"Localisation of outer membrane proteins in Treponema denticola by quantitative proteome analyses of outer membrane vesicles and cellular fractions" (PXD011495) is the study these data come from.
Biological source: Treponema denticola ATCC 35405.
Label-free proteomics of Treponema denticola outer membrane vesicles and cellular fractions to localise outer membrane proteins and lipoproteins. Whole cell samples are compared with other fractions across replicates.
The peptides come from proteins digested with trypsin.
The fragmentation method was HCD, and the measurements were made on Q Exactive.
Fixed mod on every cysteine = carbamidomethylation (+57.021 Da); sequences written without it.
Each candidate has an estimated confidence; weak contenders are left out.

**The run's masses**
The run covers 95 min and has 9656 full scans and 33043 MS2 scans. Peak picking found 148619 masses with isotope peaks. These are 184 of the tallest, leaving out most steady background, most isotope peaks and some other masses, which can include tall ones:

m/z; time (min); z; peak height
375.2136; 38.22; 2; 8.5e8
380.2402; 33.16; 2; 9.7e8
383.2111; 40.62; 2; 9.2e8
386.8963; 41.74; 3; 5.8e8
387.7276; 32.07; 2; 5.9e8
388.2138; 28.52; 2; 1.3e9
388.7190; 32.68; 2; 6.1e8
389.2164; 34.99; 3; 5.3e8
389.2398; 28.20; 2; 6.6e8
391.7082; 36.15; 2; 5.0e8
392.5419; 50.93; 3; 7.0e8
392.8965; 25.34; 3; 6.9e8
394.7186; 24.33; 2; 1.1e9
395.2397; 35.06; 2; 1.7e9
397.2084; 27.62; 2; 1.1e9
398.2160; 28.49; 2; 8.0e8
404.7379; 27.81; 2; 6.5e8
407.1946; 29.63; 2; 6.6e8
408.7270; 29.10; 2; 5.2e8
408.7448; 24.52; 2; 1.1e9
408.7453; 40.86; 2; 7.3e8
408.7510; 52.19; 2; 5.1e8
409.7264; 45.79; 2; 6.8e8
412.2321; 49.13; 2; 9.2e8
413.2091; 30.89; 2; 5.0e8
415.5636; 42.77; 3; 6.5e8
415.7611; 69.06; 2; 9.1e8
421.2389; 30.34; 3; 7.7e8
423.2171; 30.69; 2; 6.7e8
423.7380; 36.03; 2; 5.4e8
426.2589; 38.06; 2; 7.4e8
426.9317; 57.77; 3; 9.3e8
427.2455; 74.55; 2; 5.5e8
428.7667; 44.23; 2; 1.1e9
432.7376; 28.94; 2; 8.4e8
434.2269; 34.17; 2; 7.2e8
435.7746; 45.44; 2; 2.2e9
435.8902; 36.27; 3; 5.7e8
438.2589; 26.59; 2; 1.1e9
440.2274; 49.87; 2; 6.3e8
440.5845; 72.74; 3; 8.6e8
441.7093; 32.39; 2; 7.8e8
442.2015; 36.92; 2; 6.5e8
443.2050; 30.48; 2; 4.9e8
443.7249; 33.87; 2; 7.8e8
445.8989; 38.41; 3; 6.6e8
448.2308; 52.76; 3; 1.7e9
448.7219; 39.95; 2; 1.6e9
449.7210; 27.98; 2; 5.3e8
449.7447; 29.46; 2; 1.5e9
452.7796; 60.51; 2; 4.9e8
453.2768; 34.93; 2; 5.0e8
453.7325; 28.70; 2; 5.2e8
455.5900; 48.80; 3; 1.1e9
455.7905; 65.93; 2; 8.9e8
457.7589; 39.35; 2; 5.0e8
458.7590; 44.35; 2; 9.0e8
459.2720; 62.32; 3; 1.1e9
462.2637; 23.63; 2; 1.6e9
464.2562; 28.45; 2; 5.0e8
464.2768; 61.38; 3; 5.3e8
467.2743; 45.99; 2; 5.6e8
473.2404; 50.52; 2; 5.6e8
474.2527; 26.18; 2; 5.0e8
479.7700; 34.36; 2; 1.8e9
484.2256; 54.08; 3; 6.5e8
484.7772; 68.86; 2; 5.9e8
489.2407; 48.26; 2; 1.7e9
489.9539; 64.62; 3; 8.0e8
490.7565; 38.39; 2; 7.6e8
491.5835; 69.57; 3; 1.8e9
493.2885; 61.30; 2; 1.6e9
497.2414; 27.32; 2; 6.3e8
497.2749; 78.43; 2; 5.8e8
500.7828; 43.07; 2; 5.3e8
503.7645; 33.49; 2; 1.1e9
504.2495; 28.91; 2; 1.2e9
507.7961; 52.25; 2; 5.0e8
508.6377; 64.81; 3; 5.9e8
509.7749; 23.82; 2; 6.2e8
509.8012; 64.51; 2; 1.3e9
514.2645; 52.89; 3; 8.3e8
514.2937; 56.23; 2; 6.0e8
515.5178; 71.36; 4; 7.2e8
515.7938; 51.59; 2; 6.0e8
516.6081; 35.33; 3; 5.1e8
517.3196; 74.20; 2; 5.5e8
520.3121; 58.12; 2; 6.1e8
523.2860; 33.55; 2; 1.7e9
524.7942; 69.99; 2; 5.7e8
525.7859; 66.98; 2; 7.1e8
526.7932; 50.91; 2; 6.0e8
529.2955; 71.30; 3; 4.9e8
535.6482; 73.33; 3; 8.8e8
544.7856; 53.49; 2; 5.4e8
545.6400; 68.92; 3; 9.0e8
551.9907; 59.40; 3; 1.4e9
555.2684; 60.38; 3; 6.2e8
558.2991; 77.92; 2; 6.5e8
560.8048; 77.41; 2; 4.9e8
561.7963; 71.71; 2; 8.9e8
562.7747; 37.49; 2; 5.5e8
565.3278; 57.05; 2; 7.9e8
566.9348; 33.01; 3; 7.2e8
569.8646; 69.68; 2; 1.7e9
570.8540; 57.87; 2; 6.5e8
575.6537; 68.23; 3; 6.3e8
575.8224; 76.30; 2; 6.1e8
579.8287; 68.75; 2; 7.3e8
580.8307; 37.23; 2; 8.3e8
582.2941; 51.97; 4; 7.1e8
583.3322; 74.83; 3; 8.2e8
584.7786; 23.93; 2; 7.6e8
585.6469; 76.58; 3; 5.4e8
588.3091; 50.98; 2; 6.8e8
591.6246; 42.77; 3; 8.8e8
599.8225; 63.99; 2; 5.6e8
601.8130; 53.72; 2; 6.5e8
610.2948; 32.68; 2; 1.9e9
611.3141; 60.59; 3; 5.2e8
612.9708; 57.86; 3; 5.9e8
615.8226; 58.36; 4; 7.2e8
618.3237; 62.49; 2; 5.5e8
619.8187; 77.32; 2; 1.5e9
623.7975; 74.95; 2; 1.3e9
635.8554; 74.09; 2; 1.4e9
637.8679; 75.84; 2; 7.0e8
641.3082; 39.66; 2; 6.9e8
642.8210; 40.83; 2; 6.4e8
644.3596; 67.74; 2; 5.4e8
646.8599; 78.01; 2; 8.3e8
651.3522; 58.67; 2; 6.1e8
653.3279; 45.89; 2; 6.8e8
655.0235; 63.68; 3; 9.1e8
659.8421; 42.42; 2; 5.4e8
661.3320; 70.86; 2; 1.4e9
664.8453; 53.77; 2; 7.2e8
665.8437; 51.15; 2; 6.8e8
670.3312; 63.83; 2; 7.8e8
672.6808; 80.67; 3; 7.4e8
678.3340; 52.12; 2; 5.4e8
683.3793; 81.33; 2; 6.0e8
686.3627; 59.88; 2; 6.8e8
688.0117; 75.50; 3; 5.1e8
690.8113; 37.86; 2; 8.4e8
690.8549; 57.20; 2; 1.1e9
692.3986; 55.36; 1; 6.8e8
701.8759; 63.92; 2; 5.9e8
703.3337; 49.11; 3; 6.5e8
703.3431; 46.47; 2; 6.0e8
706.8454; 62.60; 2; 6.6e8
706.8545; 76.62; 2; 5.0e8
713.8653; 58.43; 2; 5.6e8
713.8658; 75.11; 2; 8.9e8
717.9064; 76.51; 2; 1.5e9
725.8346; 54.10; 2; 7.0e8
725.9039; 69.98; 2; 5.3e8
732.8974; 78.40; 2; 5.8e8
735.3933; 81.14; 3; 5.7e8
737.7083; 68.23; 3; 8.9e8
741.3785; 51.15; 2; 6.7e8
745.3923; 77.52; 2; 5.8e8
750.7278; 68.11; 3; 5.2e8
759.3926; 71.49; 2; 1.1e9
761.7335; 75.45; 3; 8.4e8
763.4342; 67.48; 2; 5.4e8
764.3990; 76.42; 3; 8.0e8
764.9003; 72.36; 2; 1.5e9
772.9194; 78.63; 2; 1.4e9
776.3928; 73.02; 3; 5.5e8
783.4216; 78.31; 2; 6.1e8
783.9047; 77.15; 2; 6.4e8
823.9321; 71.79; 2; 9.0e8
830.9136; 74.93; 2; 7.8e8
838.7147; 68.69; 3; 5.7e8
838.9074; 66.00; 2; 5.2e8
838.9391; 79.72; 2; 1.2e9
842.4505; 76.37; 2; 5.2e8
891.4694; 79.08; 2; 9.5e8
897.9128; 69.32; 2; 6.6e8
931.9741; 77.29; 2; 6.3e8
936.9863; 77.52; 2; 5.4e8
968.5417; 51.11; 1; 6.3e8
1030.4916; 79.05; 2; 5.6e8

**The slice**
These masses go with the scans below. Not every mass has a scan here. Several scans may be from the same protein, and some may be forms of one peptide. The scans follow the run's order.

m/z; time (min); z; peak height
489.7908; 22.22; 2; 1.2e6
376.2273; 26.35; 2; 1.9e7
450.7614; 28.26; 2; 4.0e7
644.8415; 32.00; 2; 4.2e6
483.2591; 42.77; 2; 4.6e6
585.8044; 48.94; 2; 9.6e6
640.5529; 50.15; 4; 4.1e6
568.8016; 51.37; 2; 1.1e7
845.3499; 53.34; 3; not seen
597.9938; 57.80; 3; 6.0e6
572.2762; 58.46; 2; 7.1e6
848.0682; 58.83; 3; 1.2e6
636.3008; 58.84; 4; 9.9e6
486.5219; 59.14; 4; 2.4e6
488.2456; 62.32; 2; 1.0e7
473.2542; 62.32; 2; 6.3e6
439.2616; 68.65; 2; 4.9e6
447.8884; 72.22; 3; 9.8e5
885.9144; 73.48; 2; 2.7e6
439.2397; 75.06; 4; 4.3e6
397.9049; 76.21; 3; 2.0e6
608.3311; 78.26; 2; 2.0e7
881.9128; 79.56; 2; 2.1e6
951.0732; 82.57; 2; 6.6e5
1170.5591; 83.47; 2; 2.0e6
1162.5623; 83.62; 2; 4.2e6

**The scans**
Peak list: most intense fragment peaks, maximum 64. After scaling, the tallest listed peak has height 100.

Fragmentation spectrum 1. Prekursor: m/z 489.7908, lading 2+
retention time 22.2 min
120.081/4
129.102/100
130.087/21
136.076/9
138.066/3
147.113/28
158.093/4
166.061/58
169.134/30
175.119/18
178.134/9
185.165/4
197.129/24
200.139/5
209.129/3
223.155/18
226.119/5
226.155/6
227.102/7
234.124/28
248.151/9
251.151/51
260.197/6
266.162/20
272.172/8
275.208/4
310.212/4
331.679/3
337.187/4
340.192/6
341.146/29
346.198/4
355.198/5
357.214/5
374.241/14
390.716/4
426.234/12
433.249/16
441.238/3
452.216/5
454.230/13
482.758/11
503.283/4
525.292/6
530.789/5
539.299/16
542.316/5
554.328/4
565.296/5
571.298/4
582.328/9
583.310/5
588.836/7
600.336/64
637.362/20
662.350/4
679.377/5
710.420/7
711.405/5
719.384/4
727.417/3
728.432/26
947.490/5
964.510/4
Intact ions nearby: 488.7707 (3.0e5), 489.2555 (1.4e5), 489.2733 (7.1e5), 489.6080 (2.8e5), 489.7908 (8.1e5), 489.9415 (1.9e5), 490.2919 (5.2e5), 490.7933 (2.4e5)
Possible sequences:
1. IHKPENLK	firm
Matched peaks: y1-H2O (129.102) | y1-NH3 (130.087) | y1 (147.113) | a2 (223.155) | b2 (251.151) | y2 (260.197) | int KPE-H2O (337.187) | int PEN (341.146) | int KPE (355.198) | y3-NH3 (357.214) | y3 (374.241) | y7²⁺ (433.249) | int PENL (454.230) | y4 (503.283) | y5-H2O (582.328) | y5-NH3 (583.310) | y5 (600.336) | y6-H2O (710.420) | y6-NH3 (711.405) | b6 (719.384) | y6 (728.432)

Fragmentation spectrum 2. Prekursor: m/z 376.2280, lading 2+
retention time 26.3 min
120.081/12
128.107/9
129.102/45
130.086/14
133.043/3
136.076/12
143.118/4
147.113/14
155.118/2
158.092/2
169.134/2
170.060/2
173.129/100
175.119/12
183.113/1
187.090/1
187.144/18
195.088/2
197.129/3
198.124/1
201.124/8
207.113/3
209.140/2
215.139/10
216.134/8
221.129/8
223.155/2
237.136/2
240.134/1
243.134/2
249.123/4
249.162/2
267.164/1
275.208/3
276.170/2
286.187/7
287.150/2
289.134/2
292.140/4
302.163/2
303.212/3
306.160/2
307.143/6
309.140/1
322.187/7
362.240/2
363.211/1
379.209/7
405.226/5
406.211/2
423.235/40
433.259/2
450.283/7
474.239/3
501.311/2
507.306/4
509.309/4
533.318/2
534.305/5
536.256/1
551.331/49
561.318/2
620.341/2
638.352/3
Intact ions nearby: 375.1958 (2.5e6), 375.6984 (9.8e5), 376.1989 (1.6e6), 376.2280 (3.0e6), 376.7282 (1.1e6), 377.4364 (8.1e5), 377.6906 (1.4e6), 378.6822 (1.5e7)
Possible sequences: none found

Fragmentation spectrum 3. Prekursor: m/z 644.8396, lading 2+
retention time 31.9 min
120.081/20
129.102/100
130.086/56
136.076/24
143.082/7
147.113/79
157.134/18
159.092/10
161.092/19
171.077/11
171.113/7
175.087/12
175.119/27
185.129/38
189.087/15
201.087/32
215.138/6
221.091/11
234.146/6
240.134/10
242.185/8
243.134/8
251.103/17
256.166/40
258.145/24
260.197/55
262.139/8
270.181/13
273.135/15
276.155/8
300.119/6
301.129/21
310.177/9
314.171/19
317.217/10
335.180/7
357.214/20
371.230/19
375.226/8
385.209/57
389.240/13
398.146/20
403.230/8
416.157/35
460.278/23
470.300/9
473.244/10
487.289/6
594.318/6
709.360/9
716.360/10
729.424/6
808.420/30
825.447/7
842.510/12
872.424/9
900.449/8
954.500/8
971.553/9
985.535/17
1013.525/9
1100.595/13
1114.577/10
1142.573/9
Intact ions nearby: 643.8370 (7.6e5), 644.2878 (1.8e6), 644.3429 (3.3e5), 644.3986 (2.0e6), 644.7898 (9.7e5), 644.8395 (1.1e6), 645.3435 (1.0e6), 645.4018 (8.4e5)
Possible sequences:
1. TSEELRPSIEK	firm
Matched peaks: y1-H2O (129.102) | y1-NH3 (130.086) | y1 (147.113) | a2 (161.092) | b2-H2O (171.077) | b2 (189.087) | y2-H2O (258.145) | y2 (276.155) | b3-H2O (300.119) | y3-H2O (371.230) | y3 (389.240) | y10²⁺ (594.318) | b6 (716.360) | y6 (729.424) | y7 (842.510) | b8 (900.449) | y8 (971.553) | a9 (985.535) | b9 (1013.525) | y9 (1100.595) | a10 (1114.577) | b10 (1142.573)
Another precursor seems to contribute: DYHYGTSM(+15.99)GLK [z=2] - y2 (260.197) | y3 (317.217) | b3 (416.157) | y7 (709.360) | y8 (872.424)

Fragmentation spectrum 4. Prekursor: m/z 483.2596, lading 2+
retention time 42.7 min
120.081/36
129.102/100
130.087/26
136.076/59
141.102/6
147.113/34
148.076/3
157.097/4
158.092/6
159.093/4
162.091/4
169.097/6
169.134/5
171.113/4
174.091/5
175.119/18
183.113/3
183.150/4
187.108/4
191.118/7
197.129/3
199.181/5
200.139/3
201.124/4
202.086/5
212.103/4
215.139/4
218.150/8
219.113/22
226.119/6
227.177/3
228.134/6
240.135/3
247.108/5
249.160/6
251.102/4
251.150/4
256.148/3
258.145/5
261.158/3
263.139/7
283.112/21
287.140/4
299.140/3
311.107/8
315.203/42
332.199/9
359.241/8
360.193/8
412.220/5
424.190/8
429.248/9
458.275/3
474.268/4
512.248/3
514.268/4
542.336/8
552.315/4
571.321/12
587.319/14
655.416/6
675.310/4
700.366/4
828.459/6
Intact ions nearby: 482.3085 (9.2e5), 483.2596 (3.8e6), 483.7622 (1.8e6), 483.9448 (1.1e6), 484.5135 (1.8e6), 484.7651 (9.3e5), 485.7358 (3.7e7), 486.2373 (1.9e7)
Possible sequences:
1. M(+15.99)YILNPAK	firm
Matched peaks: y1-H2O (129.102) | y1-NH3 (130.087) | Imm-Y (136.076) | y1 (147.113) | y2-H2O (200.139) | y2-NH3 (201.124) | y2 (218.150) | b2-CH4SO (247.108) | a2 (283.112) | b2 (311.107) | y3 (315.203) | b3-CH4SO (360.193) | y4-NH3 (412.220) | b3 (424.190) | y4 (429.248) | y5 (542.336) | b5-CH4SO (587.319) | y6 (655.416)
Another precursor seems to contribute: VKIDYKEPDALR [z=3] - y1 (175.119) | y3 (359.241) | y4 (474.268) | y5 (571.321) | y6 (700.366) | y7 (828.459)

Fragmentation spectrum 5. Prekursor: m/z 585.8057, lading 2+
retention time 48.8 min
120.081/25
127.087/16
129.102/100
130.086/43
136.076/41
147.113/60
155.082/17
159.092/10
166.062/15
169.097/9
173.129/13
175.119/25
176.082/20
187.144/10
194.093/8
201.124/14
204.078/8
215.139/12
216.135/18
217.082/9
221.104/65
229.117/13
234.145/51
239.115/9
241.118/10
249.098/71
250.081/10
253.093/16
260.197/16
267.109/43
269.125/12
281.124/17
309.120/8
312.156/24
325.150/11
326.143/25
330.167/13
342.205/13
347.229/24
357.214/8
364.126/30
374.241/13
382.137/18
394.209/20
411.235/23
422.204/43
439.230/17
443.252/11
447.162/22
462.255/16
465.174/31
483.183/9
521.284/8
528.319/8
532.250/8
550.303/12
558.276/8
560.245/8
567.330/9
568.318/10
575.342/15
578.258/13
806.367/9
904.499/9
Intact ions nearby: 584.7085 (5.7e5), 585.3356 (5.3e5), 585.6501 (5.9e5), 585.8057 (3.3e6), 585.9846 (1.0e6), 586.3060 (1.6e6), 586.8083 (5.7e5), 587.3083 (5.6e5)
Possible sequences:
1. EHDTILDLSK	firm
Matched peaks: y1-H2O (129.102) | y1-NH3 (130.086) | y1 (147.113) | y2-H2O (216.135) | y2 (234.145) | a2 (239.115) | b2-H2O (249.098) | b2 (267.109) | int DTI-H2O (312.156) | int DTI (330.167) | int ILD (342.205) | y3 (347.229) | b3-H2O (364.126) | b3 (382.137) | int DTIL (443.252) | y4 (462.255) | b4-H2O (465.174) | b4 (483.183) | y9²⁺ (521.284) | y5 (575.342) | b5-H2O (578.258) | b7-H2O (806.367) | y8 (904.499)

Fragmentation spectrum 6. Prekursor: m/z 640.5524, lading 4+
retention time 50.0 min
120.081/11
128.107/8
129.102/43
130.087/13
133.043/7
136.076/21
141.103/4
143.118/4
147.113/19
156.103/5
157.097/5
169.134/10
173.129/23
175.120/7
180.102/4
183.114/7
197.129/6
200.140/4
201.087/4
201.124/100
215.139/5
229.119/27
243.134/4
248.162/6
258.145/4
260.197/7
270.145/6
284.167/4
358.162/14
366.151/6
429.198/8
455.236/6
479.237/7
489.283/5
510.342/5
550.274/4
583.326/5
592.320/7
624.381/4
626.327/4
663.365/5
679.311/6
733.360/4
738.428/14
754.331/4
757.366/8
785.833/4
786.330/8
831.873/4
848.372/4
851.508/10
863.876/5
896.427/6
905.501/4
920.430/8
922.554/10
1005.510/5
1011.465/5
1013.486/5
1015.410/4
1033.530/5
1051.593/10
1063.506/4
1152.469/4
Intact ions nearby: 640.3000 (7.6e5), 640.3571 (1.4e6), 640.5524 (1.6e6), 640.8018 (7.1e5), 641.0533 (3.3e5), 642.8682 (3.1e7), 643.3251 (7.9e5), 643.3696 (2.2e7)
Possible sequences:
1. VTSLSSSGIGVLM(+15.99)SAHNDSEDNGHK as its M+1 isotope	good
Matched peaks: y1-H2O (129.102) | y1-NH3 (130.087) | y1 (147.113) | a2 (173.129) | b2-H2O (183.114) | b2 (201.124) | int SGI (258.145) | b3-H2O (270.145) | y4 (455.236) | y14²⁺ (785.833) | y14²⁺ isotope (786.330) | y16-CH4SO²⁺ (831.873) | y16²⁺ (863.876) | y9 (1015.410) | y10 (1152.469)

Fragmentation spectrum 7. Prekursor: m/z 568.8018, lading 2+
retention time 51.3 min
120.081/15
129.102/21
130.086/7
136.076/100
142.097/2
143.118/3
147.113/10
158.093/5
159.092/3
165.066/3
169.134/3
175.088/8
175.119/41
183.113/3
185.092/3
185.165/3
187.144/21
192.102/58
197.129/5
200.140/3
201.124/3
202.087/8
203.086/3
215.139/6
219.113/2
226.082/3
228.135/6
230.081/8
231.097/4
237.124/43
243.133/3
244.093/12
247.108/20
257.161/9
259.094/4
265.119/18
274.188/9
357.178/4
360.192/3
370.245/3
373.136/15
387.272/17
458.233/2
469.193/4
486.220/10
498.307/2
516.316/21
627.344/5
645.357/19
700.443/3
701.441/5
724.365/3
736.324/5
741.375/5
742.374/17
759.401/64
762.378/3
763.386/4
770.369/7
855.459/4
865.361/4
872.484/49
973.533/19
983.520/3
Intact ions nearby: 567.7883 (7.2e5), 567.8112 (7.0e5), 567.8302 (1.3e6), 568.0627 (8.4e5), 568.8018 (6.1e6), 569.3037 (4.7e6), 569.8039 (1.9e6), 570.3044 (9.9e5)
Possible sequences:
1. YTINEEIVR	firm
Matched peaks: Imm-Y (136.076) | y1-NH3 (158.093) | y1 (175.119) | int TI-CO (187.144) | int TI-H2O (197.129) | int IN-CO (200.140) | int TI (215.139) | int NE-H2O (226.082) | int IN (228.135) | int EE-CO (231.097) | a2 (237.124) | int EI (243.133) | int NE (244.093) | b2-H2O (247.108) | y2-NH3 (257.161) | int EE (259.094) | b2 (265.119) | y2 (274.188) | int INE (357.178) | b3-H2O (360.192) | y3-NH3 (370.245) | int NEE (373.136) | y3 (387.272) | int INEE (486.220) | y4-H2O (498.307) | y4 (516.316) | y5-H2O (627.344) | y5 (645.357) | y6-NH3 (742.374) | y6 (759.401) | y7-NH3 (855.459) | y7 (872.484) | y8 (973.533)

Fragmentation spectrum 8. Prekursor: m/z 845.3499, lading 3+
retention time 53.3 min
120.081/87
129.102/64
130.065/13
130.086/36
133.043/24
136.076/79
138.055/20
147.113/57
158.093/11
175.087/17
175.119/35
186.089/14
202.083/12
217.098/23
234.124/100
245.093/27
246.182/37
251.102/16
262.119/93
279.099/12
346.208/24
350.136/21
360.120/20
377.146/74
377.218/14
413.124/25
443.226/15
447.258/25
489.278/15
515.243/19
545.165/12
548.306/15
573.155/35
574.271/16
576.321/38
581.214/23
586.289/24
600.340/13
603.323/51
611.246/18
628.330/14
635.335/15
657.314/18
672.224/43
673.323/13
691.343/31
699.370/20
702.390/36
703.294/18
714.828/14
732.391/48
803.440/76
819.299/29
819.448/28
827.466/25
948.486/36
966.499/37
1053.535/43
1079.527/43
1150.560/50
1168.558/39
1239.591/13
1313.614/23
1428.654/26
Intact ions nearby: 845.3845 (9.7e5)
Possible sequences:
1. DCHCVFCNSNADSYTVNNSIR as its M+1 isotope	firm
Matched peaks: Imm-F (120.081) | Imm-C(cam) (133.043) | Imm-Y (136.076) | y1-NH3 (158.093) | y1 (175.119) | b3 (413.124) | y4 (489.278) | b4 (573.155) | y5 (603.323) | b5 (672.224) | y6 (702.390) | y7 (803.440) | b6 (819.299) | y8-H2O (948.486) | y8 (966.499) | y9 (1053.535) | y10-H2O (1150.560) | y10 (1168.558) | y11 (1239.591)

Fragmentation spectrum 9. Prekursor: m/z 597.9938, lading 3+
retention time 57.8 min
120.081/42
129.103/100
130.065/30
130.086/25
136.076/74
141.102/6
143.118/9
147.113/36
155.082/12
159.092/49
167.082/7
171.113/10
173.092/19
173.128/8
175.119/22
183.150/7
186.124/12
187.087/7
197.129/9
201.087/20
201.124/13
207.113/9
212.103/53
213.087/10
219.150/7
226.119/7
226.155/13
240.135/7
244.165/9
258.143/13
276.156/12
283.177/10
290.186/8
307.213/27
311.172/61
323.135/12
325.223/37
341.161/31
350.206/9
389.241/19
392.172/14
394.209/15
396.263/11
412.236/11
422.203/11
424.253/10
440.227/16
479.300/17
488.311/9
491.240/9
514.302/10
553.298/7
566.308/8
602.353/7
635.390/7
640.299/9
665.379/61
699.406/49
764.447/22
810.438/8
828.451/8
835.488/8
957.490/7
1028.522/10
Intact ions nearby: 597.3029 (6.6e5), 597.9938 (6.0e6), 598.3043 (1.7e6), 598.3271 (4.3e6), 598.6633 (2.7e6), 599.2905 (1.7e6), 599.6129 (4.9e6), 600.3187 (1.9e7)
Possible sequences: unidentified

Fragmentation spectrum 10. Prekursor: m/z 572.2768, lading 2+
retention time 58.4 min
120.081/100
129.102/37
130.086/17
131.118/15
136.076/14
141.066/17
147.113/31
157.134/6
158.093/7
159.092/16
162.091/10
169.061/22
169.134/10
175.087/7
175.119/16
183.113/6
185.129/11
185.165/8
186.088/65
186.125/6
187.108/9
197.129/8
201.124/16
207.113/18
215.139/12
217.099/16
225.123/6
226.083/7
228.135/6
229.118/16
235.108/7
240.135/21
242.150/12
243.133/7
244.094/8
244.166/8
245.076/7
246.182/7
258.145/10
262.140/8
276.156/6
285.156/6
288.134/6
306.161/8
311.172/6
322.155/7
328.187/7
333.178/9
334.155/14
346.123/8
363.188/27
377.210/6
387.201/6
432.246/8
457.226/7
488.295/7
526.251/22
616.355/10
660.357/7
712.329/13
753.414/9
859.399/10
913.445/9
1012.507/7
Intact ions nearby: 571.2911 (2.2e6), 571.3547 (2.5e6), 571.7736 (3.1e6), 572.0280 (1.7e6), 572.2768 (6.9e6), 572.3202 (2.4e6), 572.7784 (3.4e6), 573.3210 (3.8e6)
Possible sequences:
1. ANVFWYSEK	firm
Matched peaks: Imm-F (120.081) | y1-H2O (129.102) | y1-NH3 (130.086) | Imm-Y (136.076) | y1 (147.113) | a2 (158.093) | Imm-W (159.092) | b2-NH3 (169.061) | b2 (186.088) | y2-H2O (258.145) | y2 (276.156) | b3 (285.156) | int FW-CO (306.161) | int FW (334.155) | y3 (363.188) | y4 (526.251) | y5 (712.329) | y6 (859.399)

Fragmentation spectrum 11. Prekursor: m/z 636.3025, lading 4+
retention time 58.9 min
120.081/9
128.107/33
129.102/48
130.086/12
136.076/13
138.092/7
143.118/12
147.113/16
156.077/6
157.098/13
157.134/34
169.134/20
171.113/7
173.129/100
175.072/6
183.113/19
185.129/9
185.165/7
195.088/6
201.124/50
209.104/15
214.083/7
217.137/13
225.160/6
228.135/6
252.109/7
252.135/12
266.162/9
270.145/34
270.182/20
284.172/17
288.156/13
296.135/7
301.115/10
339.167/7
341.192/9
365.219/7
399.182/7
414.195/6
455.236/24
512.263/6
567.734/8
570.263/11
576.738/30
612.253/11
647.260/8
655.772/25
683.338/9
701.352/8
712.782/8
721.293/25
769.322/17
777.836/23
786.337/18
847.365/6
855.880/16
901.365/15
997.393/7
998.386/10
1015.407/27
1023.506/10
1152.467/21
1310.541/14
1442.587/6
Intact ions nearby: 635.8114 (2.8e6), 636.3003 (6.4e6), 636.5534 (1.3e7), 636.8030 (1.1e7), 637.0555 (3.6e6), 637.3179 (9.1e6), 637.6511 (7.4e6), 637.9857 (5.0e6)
Possible sequences:
1. VTSLSSSGIGVLMSAHNDSEDNGHK	firm
Matched peaks: y1-H2O (129.102) | y1-NH3 (130.086) | int GI-CO (143.118) | y1 (147.113) | int GV (157.098) | int GI (171.113) | a2 (173.129) | int SS (175.072) | b2-H2O (183.113) | int GH (195.088) | b2 (201.124) | int AH (209.104) | int GIG (228.135) | int HN (252.109) | y2-H2O (266.162) | b3-H2O (270.145) | int IGV (270.182) | y2 (284.172) | b3 (288.156) | int SAH (296.135) | y3 (341.192) | y4 (455.236) | y10-H2O²⁺ (567.734) | y5 (570.263) | y10²⁺ (576.738) | y11²⁺ (612.253) | y12-NH3²⁺ (647.260) | y12²⁺ (655.772) | b8-H2O (701.352) | y13-NH3²⁺ (712.782) | y13²⁺ (721.293) | y14²⁺ (777.836) | y7 (786.337) | y16-NH3²⁺ (847.365) | y16²⁺ (855.880) | y8 (901.365) | y9-H2O (997.393) | y9-NH3 (998.386) | y9 (1015.407) | y10 (1152.467) | y12 (1310.541)

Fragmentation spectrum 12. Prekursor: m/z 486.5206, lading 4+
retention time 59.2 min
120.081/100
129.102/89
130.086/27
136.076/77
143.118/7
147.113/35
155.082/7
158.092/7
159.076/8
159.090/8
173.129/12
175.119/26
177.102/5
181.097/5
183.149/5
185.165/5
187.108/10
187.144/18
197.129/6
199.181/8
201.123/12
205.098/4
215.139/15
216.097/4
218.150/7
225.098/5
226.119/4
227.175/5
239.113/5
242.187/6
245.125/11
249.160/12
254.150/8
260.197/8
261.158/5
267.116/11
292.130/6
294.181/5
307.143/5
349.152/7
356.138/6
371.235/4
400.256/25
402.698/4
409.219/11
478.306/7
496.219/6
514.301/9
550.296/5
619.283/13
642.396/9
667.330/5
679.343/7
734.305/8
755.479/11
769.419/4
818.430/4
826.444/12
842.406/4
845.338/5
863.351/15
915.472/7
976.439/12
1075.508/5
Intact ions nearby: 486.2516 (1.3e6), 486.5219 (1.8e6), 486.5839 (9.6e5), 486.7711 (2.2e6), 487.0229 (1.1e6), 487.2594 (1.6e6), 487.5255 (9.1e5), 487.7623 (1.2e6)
Possible sequences:
1. IEDFREADLVIKNPGVK	good
Matched peaks: Imm-F (120.081) | y1-H2O (129.102) | y1-NH3 (130.086) | y1 (147.113) | a2 (215.139) | int PGV (254.150) | y4 (400.256) | y5 (514.301) | y6 (642.396) | y7 (755.479) | b8 (976.439)

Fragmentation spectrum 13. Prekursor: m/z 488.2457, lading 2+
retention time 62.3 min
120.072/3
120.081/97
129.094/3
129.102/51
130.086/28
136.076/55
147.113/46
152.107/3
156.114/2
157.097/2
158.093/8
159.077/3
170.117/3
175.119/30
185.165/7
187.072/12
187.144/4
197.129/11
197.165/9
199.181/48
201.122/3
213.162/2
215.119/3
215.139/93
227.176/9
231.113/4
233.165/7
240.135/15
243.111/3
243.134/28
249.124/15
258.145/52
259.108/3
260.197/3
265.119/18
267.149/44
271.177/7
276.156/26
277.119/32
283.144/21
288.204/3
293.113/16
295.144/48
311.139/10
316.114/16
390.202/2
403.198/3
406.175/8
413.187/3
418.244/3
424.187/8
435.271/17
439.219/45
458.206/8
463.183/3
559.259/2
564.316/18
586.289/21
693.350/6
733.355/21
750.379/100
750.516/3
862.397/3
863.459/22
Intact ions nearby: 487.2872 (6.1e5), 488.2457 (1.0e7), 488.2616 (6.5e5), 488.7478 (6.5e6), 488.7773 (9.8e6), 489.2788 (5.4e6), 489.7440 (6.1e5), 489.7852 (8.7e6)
Possible sequences:
1. LEFFYEK	firm
Matched peaks: Imm-F (120.081) | y1-H2O (129.102) | y1-NH3 (130.086) | Imm-Y (136.076) | y1 (147.113) | a2 (215.139) | b2 (243.134) | int EF-CO (249.124) | y2-H2O (258.145) | int EF-H2O (259.108) | int YE-CO (265.119) | int FF-CO (267.149) | y2 (276.156) | int EF (277.119) | int FY-CO (283.144) | int YE (293.113) | int FF (295.144) | int FY (311.139) | b3 (390.202) | int EFF-H2O (406.175) | int EFF (424.187) | y3 (439.219) | int FFY (458.206) | y4 (586.289) | y5 (733.355) | y6 (862.397)
Another precursor seems to contribute: IIGEEFIR [z=2] - y1 (175.119) | b2 (227.176) | y2 (288.204) | y3 (435.271) | y4 (564.316) | y6 (750.379) | y7 (863.459)

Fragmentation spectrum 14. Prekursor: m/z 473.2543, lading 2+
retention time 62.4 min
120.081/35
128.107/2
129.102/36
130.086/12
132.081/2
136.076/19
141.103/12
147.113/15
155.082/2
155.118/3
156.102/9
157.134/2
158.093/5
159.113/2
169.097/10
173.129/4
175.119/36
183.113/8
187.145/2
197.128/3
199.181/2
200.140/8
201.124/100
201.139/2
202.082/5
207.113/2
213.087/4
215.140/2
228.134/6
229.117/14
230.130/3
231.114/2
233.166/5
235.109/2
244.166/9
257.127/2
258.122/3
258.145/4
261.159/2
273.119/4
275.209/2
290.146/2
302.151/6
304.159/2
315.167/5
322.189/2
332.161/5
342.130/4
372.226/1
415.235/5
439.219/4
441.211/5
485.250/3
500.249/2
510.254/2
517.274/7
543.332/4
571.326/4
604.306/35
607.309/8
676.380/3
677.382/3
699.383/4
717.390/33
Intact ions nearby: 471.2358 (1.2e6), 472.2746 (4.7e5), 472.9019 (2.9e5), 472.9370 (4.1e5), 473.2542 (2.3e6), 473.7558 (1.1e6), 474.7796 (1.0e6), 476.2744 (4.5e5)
Possible sequences:
1. DILSNLDR	good
Matched peaks: y1-NH3 (158.093) | y1 (175.119) | int NL-CO (200.140) | a2 (201.124) | int SN (202.082) | int NL (228.134) | b2 (229.117) | y2-NH3 (273.119) | y2 (290.146) | int LSN (315.167) | y4-NH3 (500.249) | y4 (517.274) | y5 (604.306) | y6-H2O (699.383) | y6 (717.390)

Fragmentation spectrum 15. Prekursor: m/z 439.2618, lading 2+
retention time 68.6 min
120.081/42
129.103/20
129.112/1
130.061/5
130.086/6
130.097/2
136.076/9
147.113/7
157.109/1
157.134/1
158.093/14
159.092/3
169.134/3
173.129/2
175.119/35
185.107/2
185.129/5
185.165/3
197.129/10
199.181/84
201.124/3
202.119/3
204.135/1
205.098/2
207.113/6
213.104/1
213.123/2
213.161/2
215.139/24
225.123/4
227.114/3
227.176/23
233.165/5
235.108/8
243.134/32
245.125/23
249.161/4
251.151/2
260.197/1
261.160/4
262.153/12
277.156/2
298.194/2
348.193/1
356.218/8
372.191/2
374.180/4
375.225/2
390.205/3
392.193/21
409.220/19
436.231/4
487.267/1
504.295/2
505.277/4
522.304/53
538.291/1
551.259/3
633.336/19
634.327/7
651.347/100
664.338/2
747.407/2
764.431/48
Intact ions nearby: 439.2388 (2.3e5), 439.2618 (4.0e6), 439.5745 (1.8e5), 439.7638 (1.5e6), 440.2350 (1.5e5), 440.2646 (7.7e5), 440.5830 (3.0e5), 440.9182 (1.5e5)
Possible sequences:
1. ILELFSR	firm
Matched peaks: Imm-F (120.081) | Imm-R (129.112) | y1-H2O (157.109) | y1-NH3 (158.093) | y1 (175.119) | a2 (199.181) | int FS-CO (207.113) | int LE-CO (215.139) | int LE-H2O (225.123) | b2 (227.176) | int LF-CO (233.165) | int FS (235.108) | int LE (243.134) | y2-NH3 (245.125) | int LF (261.160) | y2 (262.153) | int LFS (348.193) | b3 (356.218) | int ELF-H2O (372.191) | int ELF (390.205) | y3-NH3 (392.193) | y3 (409.220) | y4-H2O (504.295) | y4-NH3 (505.277) | y4 (522.304) | y5-H2O (633.336) | y5 (651.347) | y6-NH3 (747.407) | y6 (764.431)

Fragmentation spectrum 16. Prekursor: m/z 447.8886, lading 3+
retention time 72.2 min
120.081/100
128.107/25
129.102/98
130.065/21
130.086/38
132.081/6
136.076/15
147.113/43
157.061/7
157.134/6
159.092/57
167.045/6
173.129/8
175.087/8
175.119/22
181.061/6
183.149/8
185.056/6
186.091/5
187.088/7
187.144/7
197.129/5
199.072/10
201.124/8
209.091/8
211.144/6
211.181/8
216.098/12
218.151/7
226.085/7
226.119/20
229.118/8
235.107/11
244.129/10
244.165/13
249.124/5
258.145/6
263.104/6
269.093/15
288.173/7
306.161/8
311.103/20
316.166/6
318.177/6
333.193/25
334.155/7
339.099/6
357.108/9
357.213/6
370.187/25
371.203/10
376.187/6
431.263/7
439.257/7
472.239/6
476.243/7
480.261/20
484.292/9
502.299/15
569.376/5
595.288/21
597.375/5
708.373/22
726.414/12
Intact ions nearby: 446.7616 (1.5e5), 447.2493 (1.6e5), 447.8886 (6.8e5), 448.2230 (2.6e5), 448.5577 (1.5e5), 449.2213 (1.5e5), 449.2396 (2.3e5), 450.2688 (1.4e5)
Possible sequences:
1. NEFDKLDFWK	firm
Matched peaks: Imm-F (120.081) | y1-H2O (129.102) | y1-NH3 (130.086) | y1 (147.113) | Imm-W (159.092) | a2 (216.098) | b2-H2O (226.085) | y2-NH3 (316.166) | y2 (333.193) | int DKL (357.213) | int LDF (376.187) | int DKLD (472.239) | y3 (480.261) | y4 (595.288) | y5 (708.373)

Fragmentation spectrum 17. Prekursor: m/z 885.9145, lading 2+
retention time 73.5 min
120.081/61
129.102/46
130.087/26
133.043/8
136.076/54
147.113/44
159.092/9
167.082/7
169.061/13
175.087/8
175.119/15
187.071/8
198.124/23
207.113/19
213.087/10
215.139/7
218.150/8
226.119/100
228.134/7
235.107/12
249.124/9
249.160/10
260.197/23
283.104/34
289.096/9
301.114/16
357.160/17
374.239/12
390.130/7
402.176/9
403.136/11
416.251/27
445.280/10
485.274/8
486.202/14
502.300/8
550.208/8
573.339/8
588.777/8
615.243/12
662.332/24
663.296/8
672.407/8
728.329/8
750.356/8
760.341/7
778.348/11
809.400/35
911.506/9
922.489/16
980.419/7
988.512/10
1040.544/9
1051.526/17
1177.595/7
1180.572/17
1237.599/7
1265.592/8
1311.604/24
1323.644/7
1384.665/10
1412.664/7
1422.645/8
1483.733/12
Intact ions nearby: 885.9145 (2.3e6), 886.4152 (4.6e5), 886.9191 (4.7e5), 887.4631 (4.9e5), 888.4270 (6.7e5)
Possible sequences:
1. YAPQMEEIFCQNIK	firm
Matched peaks: Imm-F (120.081) | y1-H2O (129.102) | y1-NH3 (130.087) | Imm-C(cam) (133.043) | Imm-Y (136.076) | y1 (147.113) | int PQ-CO (198.124) | a2 (207.113) | int PQ (226.119) | int NI (228.134) | b2 (235.107) | y2 (260.197) | int CQ (289.096) | int PQM (357.160) | y3 (374.239) | int MEE (390.130) | y4-NH3 (485.274) | int PQME (486.202) | y4 (502.300) | int FCQN (550.208) | int PQMEE (615.243) | y5 (662.332) | int PQMEEI (728.329) | y12-NH3²⁺ (760.341) | y6 (809.400) | y7 (922.489) | y8 (1051.526) | y9 (1180.572) | y10 (1311.604) | y11-NH3 (1422.645)

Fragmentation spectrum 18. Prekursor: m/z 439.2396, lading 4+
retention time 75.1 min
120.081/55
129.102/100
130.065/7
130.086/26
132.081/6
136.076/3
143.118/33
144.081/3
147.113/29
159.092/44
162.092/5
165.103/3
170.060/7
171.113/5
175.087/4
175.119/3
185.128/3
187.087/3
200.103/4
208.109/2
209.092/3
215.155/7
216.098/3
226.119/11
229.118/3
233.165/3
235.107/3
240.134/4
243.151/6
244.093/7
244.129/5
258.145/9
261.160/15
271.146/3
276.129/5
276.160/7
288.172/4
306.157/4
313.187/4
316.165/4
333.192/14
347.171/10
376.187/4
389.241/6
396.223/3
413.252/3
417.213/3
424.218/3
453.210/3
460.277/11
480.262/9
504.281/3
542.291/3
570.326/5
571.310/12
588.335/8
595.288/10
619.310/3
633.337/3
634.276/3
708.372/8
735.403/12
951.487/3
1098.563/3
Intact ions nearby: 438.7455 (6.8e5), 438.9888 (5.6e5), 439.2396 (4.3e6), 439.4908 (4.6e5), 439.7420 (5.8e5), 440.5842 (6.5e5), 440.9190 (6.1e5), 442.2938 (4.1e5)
Possible sequences:
1. IGLKNEFDKLDFWK as its M+1 isotope	firm
Matched peaks: Imm-F (120.081) | y1-H2O (129.102) | y1-NH3 (130.086) | a2 (143.118) | y1 (147.113) | Imm-W (159.092) | b2 (171.113) | int NE-CO (216.098) | int LD (229.118) | int NE (244.093) | int DK (244.129) | y2-NH3 (316.165) | y2 (333.192) | int LDF (376.187) | int GLKN (413.252) | y3 (480.262) | int FDKL (504.281) | y4 (595.288) | y5 (708.372) | y7 (951.487) | y8 (1098.563)

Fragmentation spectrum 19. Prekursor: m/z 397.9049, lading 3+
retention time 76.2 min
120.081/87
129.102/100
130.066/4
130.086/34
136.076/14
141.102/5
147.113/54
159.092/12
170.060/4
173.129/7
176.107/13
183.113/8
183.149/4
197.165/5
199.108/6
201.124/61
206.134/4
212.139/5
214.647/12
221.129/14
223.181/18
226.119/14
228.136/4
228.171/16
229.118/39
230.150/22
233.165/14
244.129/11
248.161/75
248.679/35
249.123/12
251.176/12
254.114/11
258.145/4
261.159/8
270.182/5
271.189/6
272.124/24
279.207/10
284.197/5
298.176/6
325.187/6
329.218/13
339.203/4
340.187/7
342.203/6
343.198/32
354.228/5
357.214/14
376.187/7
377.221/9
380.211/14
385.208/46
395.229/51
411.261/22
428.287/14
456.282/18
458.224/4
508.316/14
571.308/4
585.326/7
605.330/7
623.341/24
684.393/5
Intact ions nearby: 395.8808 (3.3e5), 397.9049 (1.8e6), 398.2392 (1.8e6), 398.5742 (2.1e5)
Possible sequences:
1. VKDILDLFTK	firm
Matched peaks: Imm-F (120.081) | y1-H2O (129.102) | y1-NH3 (130.086) | y1 (147.113) | b2 (228.171) | y2-H2O (230.150) | y2 (248.161) | b3-H2O (325.187) | int DIL (342.203) | b3 (343.198) | int KDI (357.214) | int DLF (376.187) | y3-H2O (377.221) | y3 (395.229) | a4 (428.287) | b4 (456.282) | y4 (508.316) | y5-H2O (605.330) | y5 (623.341) | b6 (684.393)

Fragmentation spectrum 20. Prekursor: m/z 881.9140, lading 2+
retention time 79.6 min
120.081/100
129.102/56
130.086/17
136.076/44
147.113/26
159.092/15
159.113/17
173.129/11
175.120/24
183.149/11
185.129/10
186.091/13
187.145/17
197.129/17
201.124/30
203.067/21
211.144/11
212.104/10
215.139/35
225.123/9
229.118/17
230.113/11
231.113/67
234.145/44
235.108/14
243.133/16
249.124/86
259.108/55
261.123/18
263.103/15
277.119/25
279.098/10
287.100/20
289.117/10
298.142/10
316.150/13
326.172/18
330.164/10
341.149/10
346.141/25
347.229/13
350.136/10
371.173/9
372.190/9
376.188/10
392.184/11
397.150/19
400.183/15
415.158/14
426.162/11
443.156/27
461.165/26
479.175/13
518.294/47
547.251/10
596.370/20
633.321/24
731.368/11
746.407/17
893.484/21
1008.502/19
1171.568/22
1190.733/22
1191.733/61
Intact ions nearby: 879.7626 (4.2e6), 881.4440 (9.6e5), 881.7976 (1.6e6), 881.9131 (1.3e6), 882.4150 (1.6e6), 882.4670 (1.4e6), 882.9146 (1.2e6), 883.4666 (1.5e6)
Possible sequences:
1. EFSDIYDFLDGNISK	firm
Matched peaks: Imm-F (120.081) | y1-H2O (129.102) | y1-NH3 (130.086) | Imm-Y (136.076) | y1 (147.113) | int IS-CO (173.129) | int IS (201.124) | int SD (203.067) | int DI (229.118) | y2 (234.145) | int FS (235.108) | a2 (249.124) | b2-H2O (259.108) | int DF (263.103) | b2 (277.119) | int YD (279.098) | int DGN (287.100) | int SDI-H2O (298.142) | int SDI (316.150) | b3-H2O (346.141) | y3 (347.229) | int FSD (350.136) | int GNIS (372.190) | int DFL (376.188) | int DIY (392.184) | int LDGN (400.183) | b4-H2O (461.165) | b4 (479.175) | y5 (518.294) | y6 (633.321) | y7 (746.407) | y9 (1008.502) | y10 (1171.568)

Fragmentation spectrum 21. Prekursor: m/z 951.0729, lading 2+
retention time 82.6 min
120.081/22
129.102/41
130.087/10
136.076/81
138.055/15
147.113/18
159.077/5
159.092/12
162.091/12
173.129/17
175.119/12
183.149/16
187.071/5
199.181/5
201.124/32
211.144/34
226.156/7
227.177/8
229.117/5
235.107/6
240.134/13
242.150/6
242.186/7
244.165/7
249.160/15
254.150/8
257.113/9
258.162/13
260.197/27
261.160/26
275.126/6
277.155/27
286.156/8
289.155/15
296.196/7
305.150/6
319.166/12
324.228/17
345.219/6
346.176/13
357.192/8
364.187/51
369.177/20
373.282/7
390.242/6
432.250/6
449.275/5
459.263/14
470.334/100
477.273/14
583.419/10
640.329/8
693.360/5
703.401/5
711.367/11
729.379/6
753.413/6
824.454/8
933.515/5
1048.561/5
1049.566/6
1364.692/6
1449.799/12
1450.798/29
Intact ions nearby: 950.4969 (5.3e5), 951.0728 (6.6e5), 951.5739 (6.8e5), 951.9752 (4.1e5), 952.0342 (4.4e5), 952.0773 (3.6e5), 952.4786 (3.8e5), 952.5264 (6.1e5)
Possible sequences:
1. SLYLLAGTGTDLLIPLLK	good
Matched peaks: y1-H2O (129.102) | y1-NH3 (130.087) | Imm-Y (136.076) | y1 (147.113) | int GT (159.077) | a2 (173.129) | int IP-CO (183.149) | int LL-CO (199.181) | b2 (201.124) | int IP (211.144) | int LL (227.177) | int DL (229.117) | int LAG (242.150) | y2-H2O (242.186) | int LY-CO (249.160) | y2 (260.197) | int LY (277.155) | int LIP (324.228) | b3-H2O (346.176) | b3 (364.187) | y3 (373.282) | int LYL (390.242) | a4 (449.275) | b4-H2O (459.263) | y4 (470.334) | b4 (477.273) | y5 (583.419)

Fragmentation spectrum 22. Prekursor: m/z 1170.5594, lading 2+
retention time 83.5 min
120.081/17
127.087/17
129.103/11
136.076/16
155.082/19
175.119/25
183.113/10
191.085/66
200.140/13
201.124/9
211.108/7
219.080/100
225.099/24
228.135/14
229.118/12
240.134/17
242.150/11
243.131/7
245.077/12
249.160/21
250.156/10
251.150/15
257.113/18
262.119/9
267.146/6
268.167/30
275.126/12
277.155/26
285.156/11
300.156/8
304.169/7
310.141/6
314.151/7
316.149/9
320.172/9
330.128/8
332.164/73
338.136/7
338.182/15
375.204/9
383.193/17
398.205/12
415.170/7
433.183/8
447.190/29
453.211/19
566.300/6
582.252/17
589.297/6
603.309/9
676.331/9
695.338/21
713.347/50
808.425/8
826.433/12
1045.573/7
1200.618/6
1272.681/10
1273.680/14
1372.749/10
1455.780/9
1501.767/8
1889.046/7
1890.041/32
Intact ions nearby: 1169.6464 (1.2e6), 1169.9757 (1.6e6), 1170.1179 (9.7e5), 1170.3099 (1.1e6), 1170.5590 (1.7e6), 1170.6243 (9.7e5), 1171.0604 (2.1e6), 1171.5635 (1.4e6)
Possible sequences:
1. M(+15.99)ALDSTGFSDVFNIIHSIDEI	good
Matched peaks: Imm-F (120.081) | b2-CH4SO (155.082) | a2 (191.085) | b2 (219.080) | y2-H2O (243.131) | b3-CH4SO (268.167) | int ALD (300.156) | a3 (304.169) | b3-H2O (314.151) | int LDS (316.149) | int IHS-H2O (320.172) | b3 (332.164) | int IHS (338.182) | int FNI (375.204) | b4-CH4SO (383.193) | b4 (447.190) | int HSID (453.211) | y6-H2O (695.338) | y6 (713.347) | y7-H2O (808.425) | y7 (826.433) | y10 (1200.618) | y13 (1501.767)

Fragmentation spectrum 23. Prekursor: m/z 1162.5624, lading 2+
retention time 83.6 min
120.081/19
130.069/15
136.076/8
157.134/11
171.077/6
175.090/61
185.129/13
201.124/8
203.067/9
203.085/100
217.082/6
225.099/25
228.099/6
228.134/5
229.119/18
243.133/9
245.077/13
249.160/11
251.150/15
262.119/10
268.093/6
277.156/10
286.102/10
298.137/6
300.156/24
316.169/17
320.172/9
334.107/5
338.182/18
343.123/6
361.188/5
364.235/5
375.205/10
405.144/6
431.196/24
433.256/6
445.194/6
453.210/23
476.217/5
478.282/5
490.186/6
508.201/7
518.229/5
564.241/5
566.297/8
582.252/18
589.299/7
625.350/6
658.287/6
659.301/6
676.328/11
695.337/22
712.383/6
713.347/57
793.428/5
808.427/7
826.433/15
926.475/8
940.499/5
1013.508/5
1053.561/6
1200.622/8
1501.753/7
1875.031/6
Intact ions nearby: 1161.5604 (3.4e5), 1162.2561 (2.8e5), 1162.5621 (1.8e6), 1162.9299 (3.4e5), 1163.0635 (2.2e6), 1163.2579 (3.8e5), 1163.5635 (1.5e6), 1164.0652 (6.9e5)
Against scan 22, the neutral mass is about 15.99 Da lighter. Shared peaks include that scan's y6, y7, y10 and y13. Moved by the same mass: that scan's b2 to 203.085, b3 to 316.169, b4 to 431.196.
Possible sequences:
1. MALDSTGFSDVFNIIHSIDEI	good
Matched peaks: Imm-F (120.081) | int AL-CO (157.134) | a2 (175.090) | int AL (185.129) | int SI (201.124) | int DS (203.067) | b2 (203.085) | int DE-CO (217.082) | int HS (225.099) | int NI (228.134) | int LD (229.119) | y2-H2O (243.133) | int DE (245.077) | int IH (251.150) | int FN (262.119) | int ALD (300.156) | b3 (316.169) | int IHS-H2O (320.172) | int IHS (338.182) | int VFN (361.188) | int IIH (364.235) | int FNI (375.205) | b4 (431.196) | int SIDE (445.194) | int HSID (453.210) | int DVFN (476.217) | b5 (518.229) | b7-H2O (658.287) | y6-H2O (695.337) | y6 (713.347) | y7-H2O (808.427) | y7 (826.433) | y9 (1053.561) | y10 (1200.622) | y13 (1501.753)

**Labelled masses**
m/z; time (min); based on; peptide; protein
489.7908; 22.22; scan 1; IHKPENLK; murD
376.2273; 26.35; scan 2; unknown; -
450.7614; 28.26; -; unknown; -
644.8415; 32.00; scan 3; TSEELRPSIEK; murD
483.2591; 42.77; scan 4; M(+15.99)YILNPAK; Anti-sigma factor antagonist (Q73Q12)
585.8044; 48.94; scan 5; EHDTILDLSK; Anti-sigma factor antagonist (Q73Q12)
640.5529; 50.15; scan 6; VTSLSSSGIGVLM(+15.99)SAHNDSEDNGHK as its M+1 isotope; Anti-sigma factor antagonist (Q73Q12)
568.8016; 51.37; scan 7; YTINEEIVR; YicC family protein (Q73NR6)
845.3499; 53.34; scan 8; DCHCVFCNSNADSYTVNNSIR as its M+1 isotope; Uncharacterized protein (Q73MH9)
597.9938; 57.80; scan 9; unknown; -
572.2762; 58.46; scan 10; ANVFWYSEK; murD
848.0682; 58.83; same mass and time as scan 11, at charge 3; VTSLSSSGIGVLMSAHNDSEDNGHK; Anti-sigma factor antagonist (Q73Q12)
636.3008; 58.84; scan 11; VTSLSSSGIGVLMSAHNDSEDNGHK; Anti-sigma factor antagonist (Q73Q12)
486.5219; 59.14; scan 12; IEDFREADLVIKNPGVK; murD
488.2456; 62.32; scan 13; LEFFYEK; murD
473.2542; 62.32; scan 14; DILSNLDR; YicC family protein (Q73NR6)
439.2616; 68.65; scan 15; ILELFSR; Uncharacterized protein (Q73MH9)
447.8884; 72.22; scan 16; NEFDKLDFWK; Uncharacterized protein (Q73MH9)
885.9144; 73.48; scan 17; YAPQMEEIFCQNIK; YicC family protein (Q73NR6)
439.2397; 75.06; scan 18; IGLKNEFDKLDFWK as its M+1 isotope; Uncharacterized protein (Q73MH9)
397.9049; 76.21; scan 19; VKDILDLFTK; Uncharacterized protein (Q73MH9)
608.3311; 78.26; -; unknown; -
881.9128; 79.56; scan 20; EFSDIYDFLDGNISK; Uncharacterized protein (Q73MH9)
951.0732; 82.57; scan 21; SLYLLAGTGTDLLIPLLK; murD
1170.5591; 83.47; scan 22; M(+15.99)ALDSTGFSDVFNIIHSIDEI; Anti-sigma factor antagonist (Q73Q12)
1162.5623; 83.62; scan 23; MALDSTGFSDVFNIIHSIDEI; Anti-sigma factor antagonist (Q73Q12)

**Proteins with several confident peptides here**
- Scans 1, 3, 10, 12, 13 and 21: 6 peptides of UDP-N-acetylmuramoylalanine--D-glutamate ligase (murD, Q73QS3). These scans cover residues 45-55, 71-87, 242-250, 307-314, 339-345 and 398-415 of its 476 residues.
- Scans 4, 5, 6, 11, 22 and 23: 4 peptides of Anti-sigma factor antagonist (TDE_0632, Q73Q12). These scans cover residues 41-83 and 87-107 of its 107 residues.
- Scans 7, 14 and 17: 3 peptides of YicC family protein (TDE_1086, Q73NR6). These scans cover residues 155-162, 173-186 and 213-221 of its 288 residues.
- Scans 8, 15, 16, 18, 19 and 20: 6 peptides of Uncharacterized protein (TDE_1529, Q73MH9). These scans cover residues 71-84, 216-225, 516-543 and 551-565 of its 707 residues.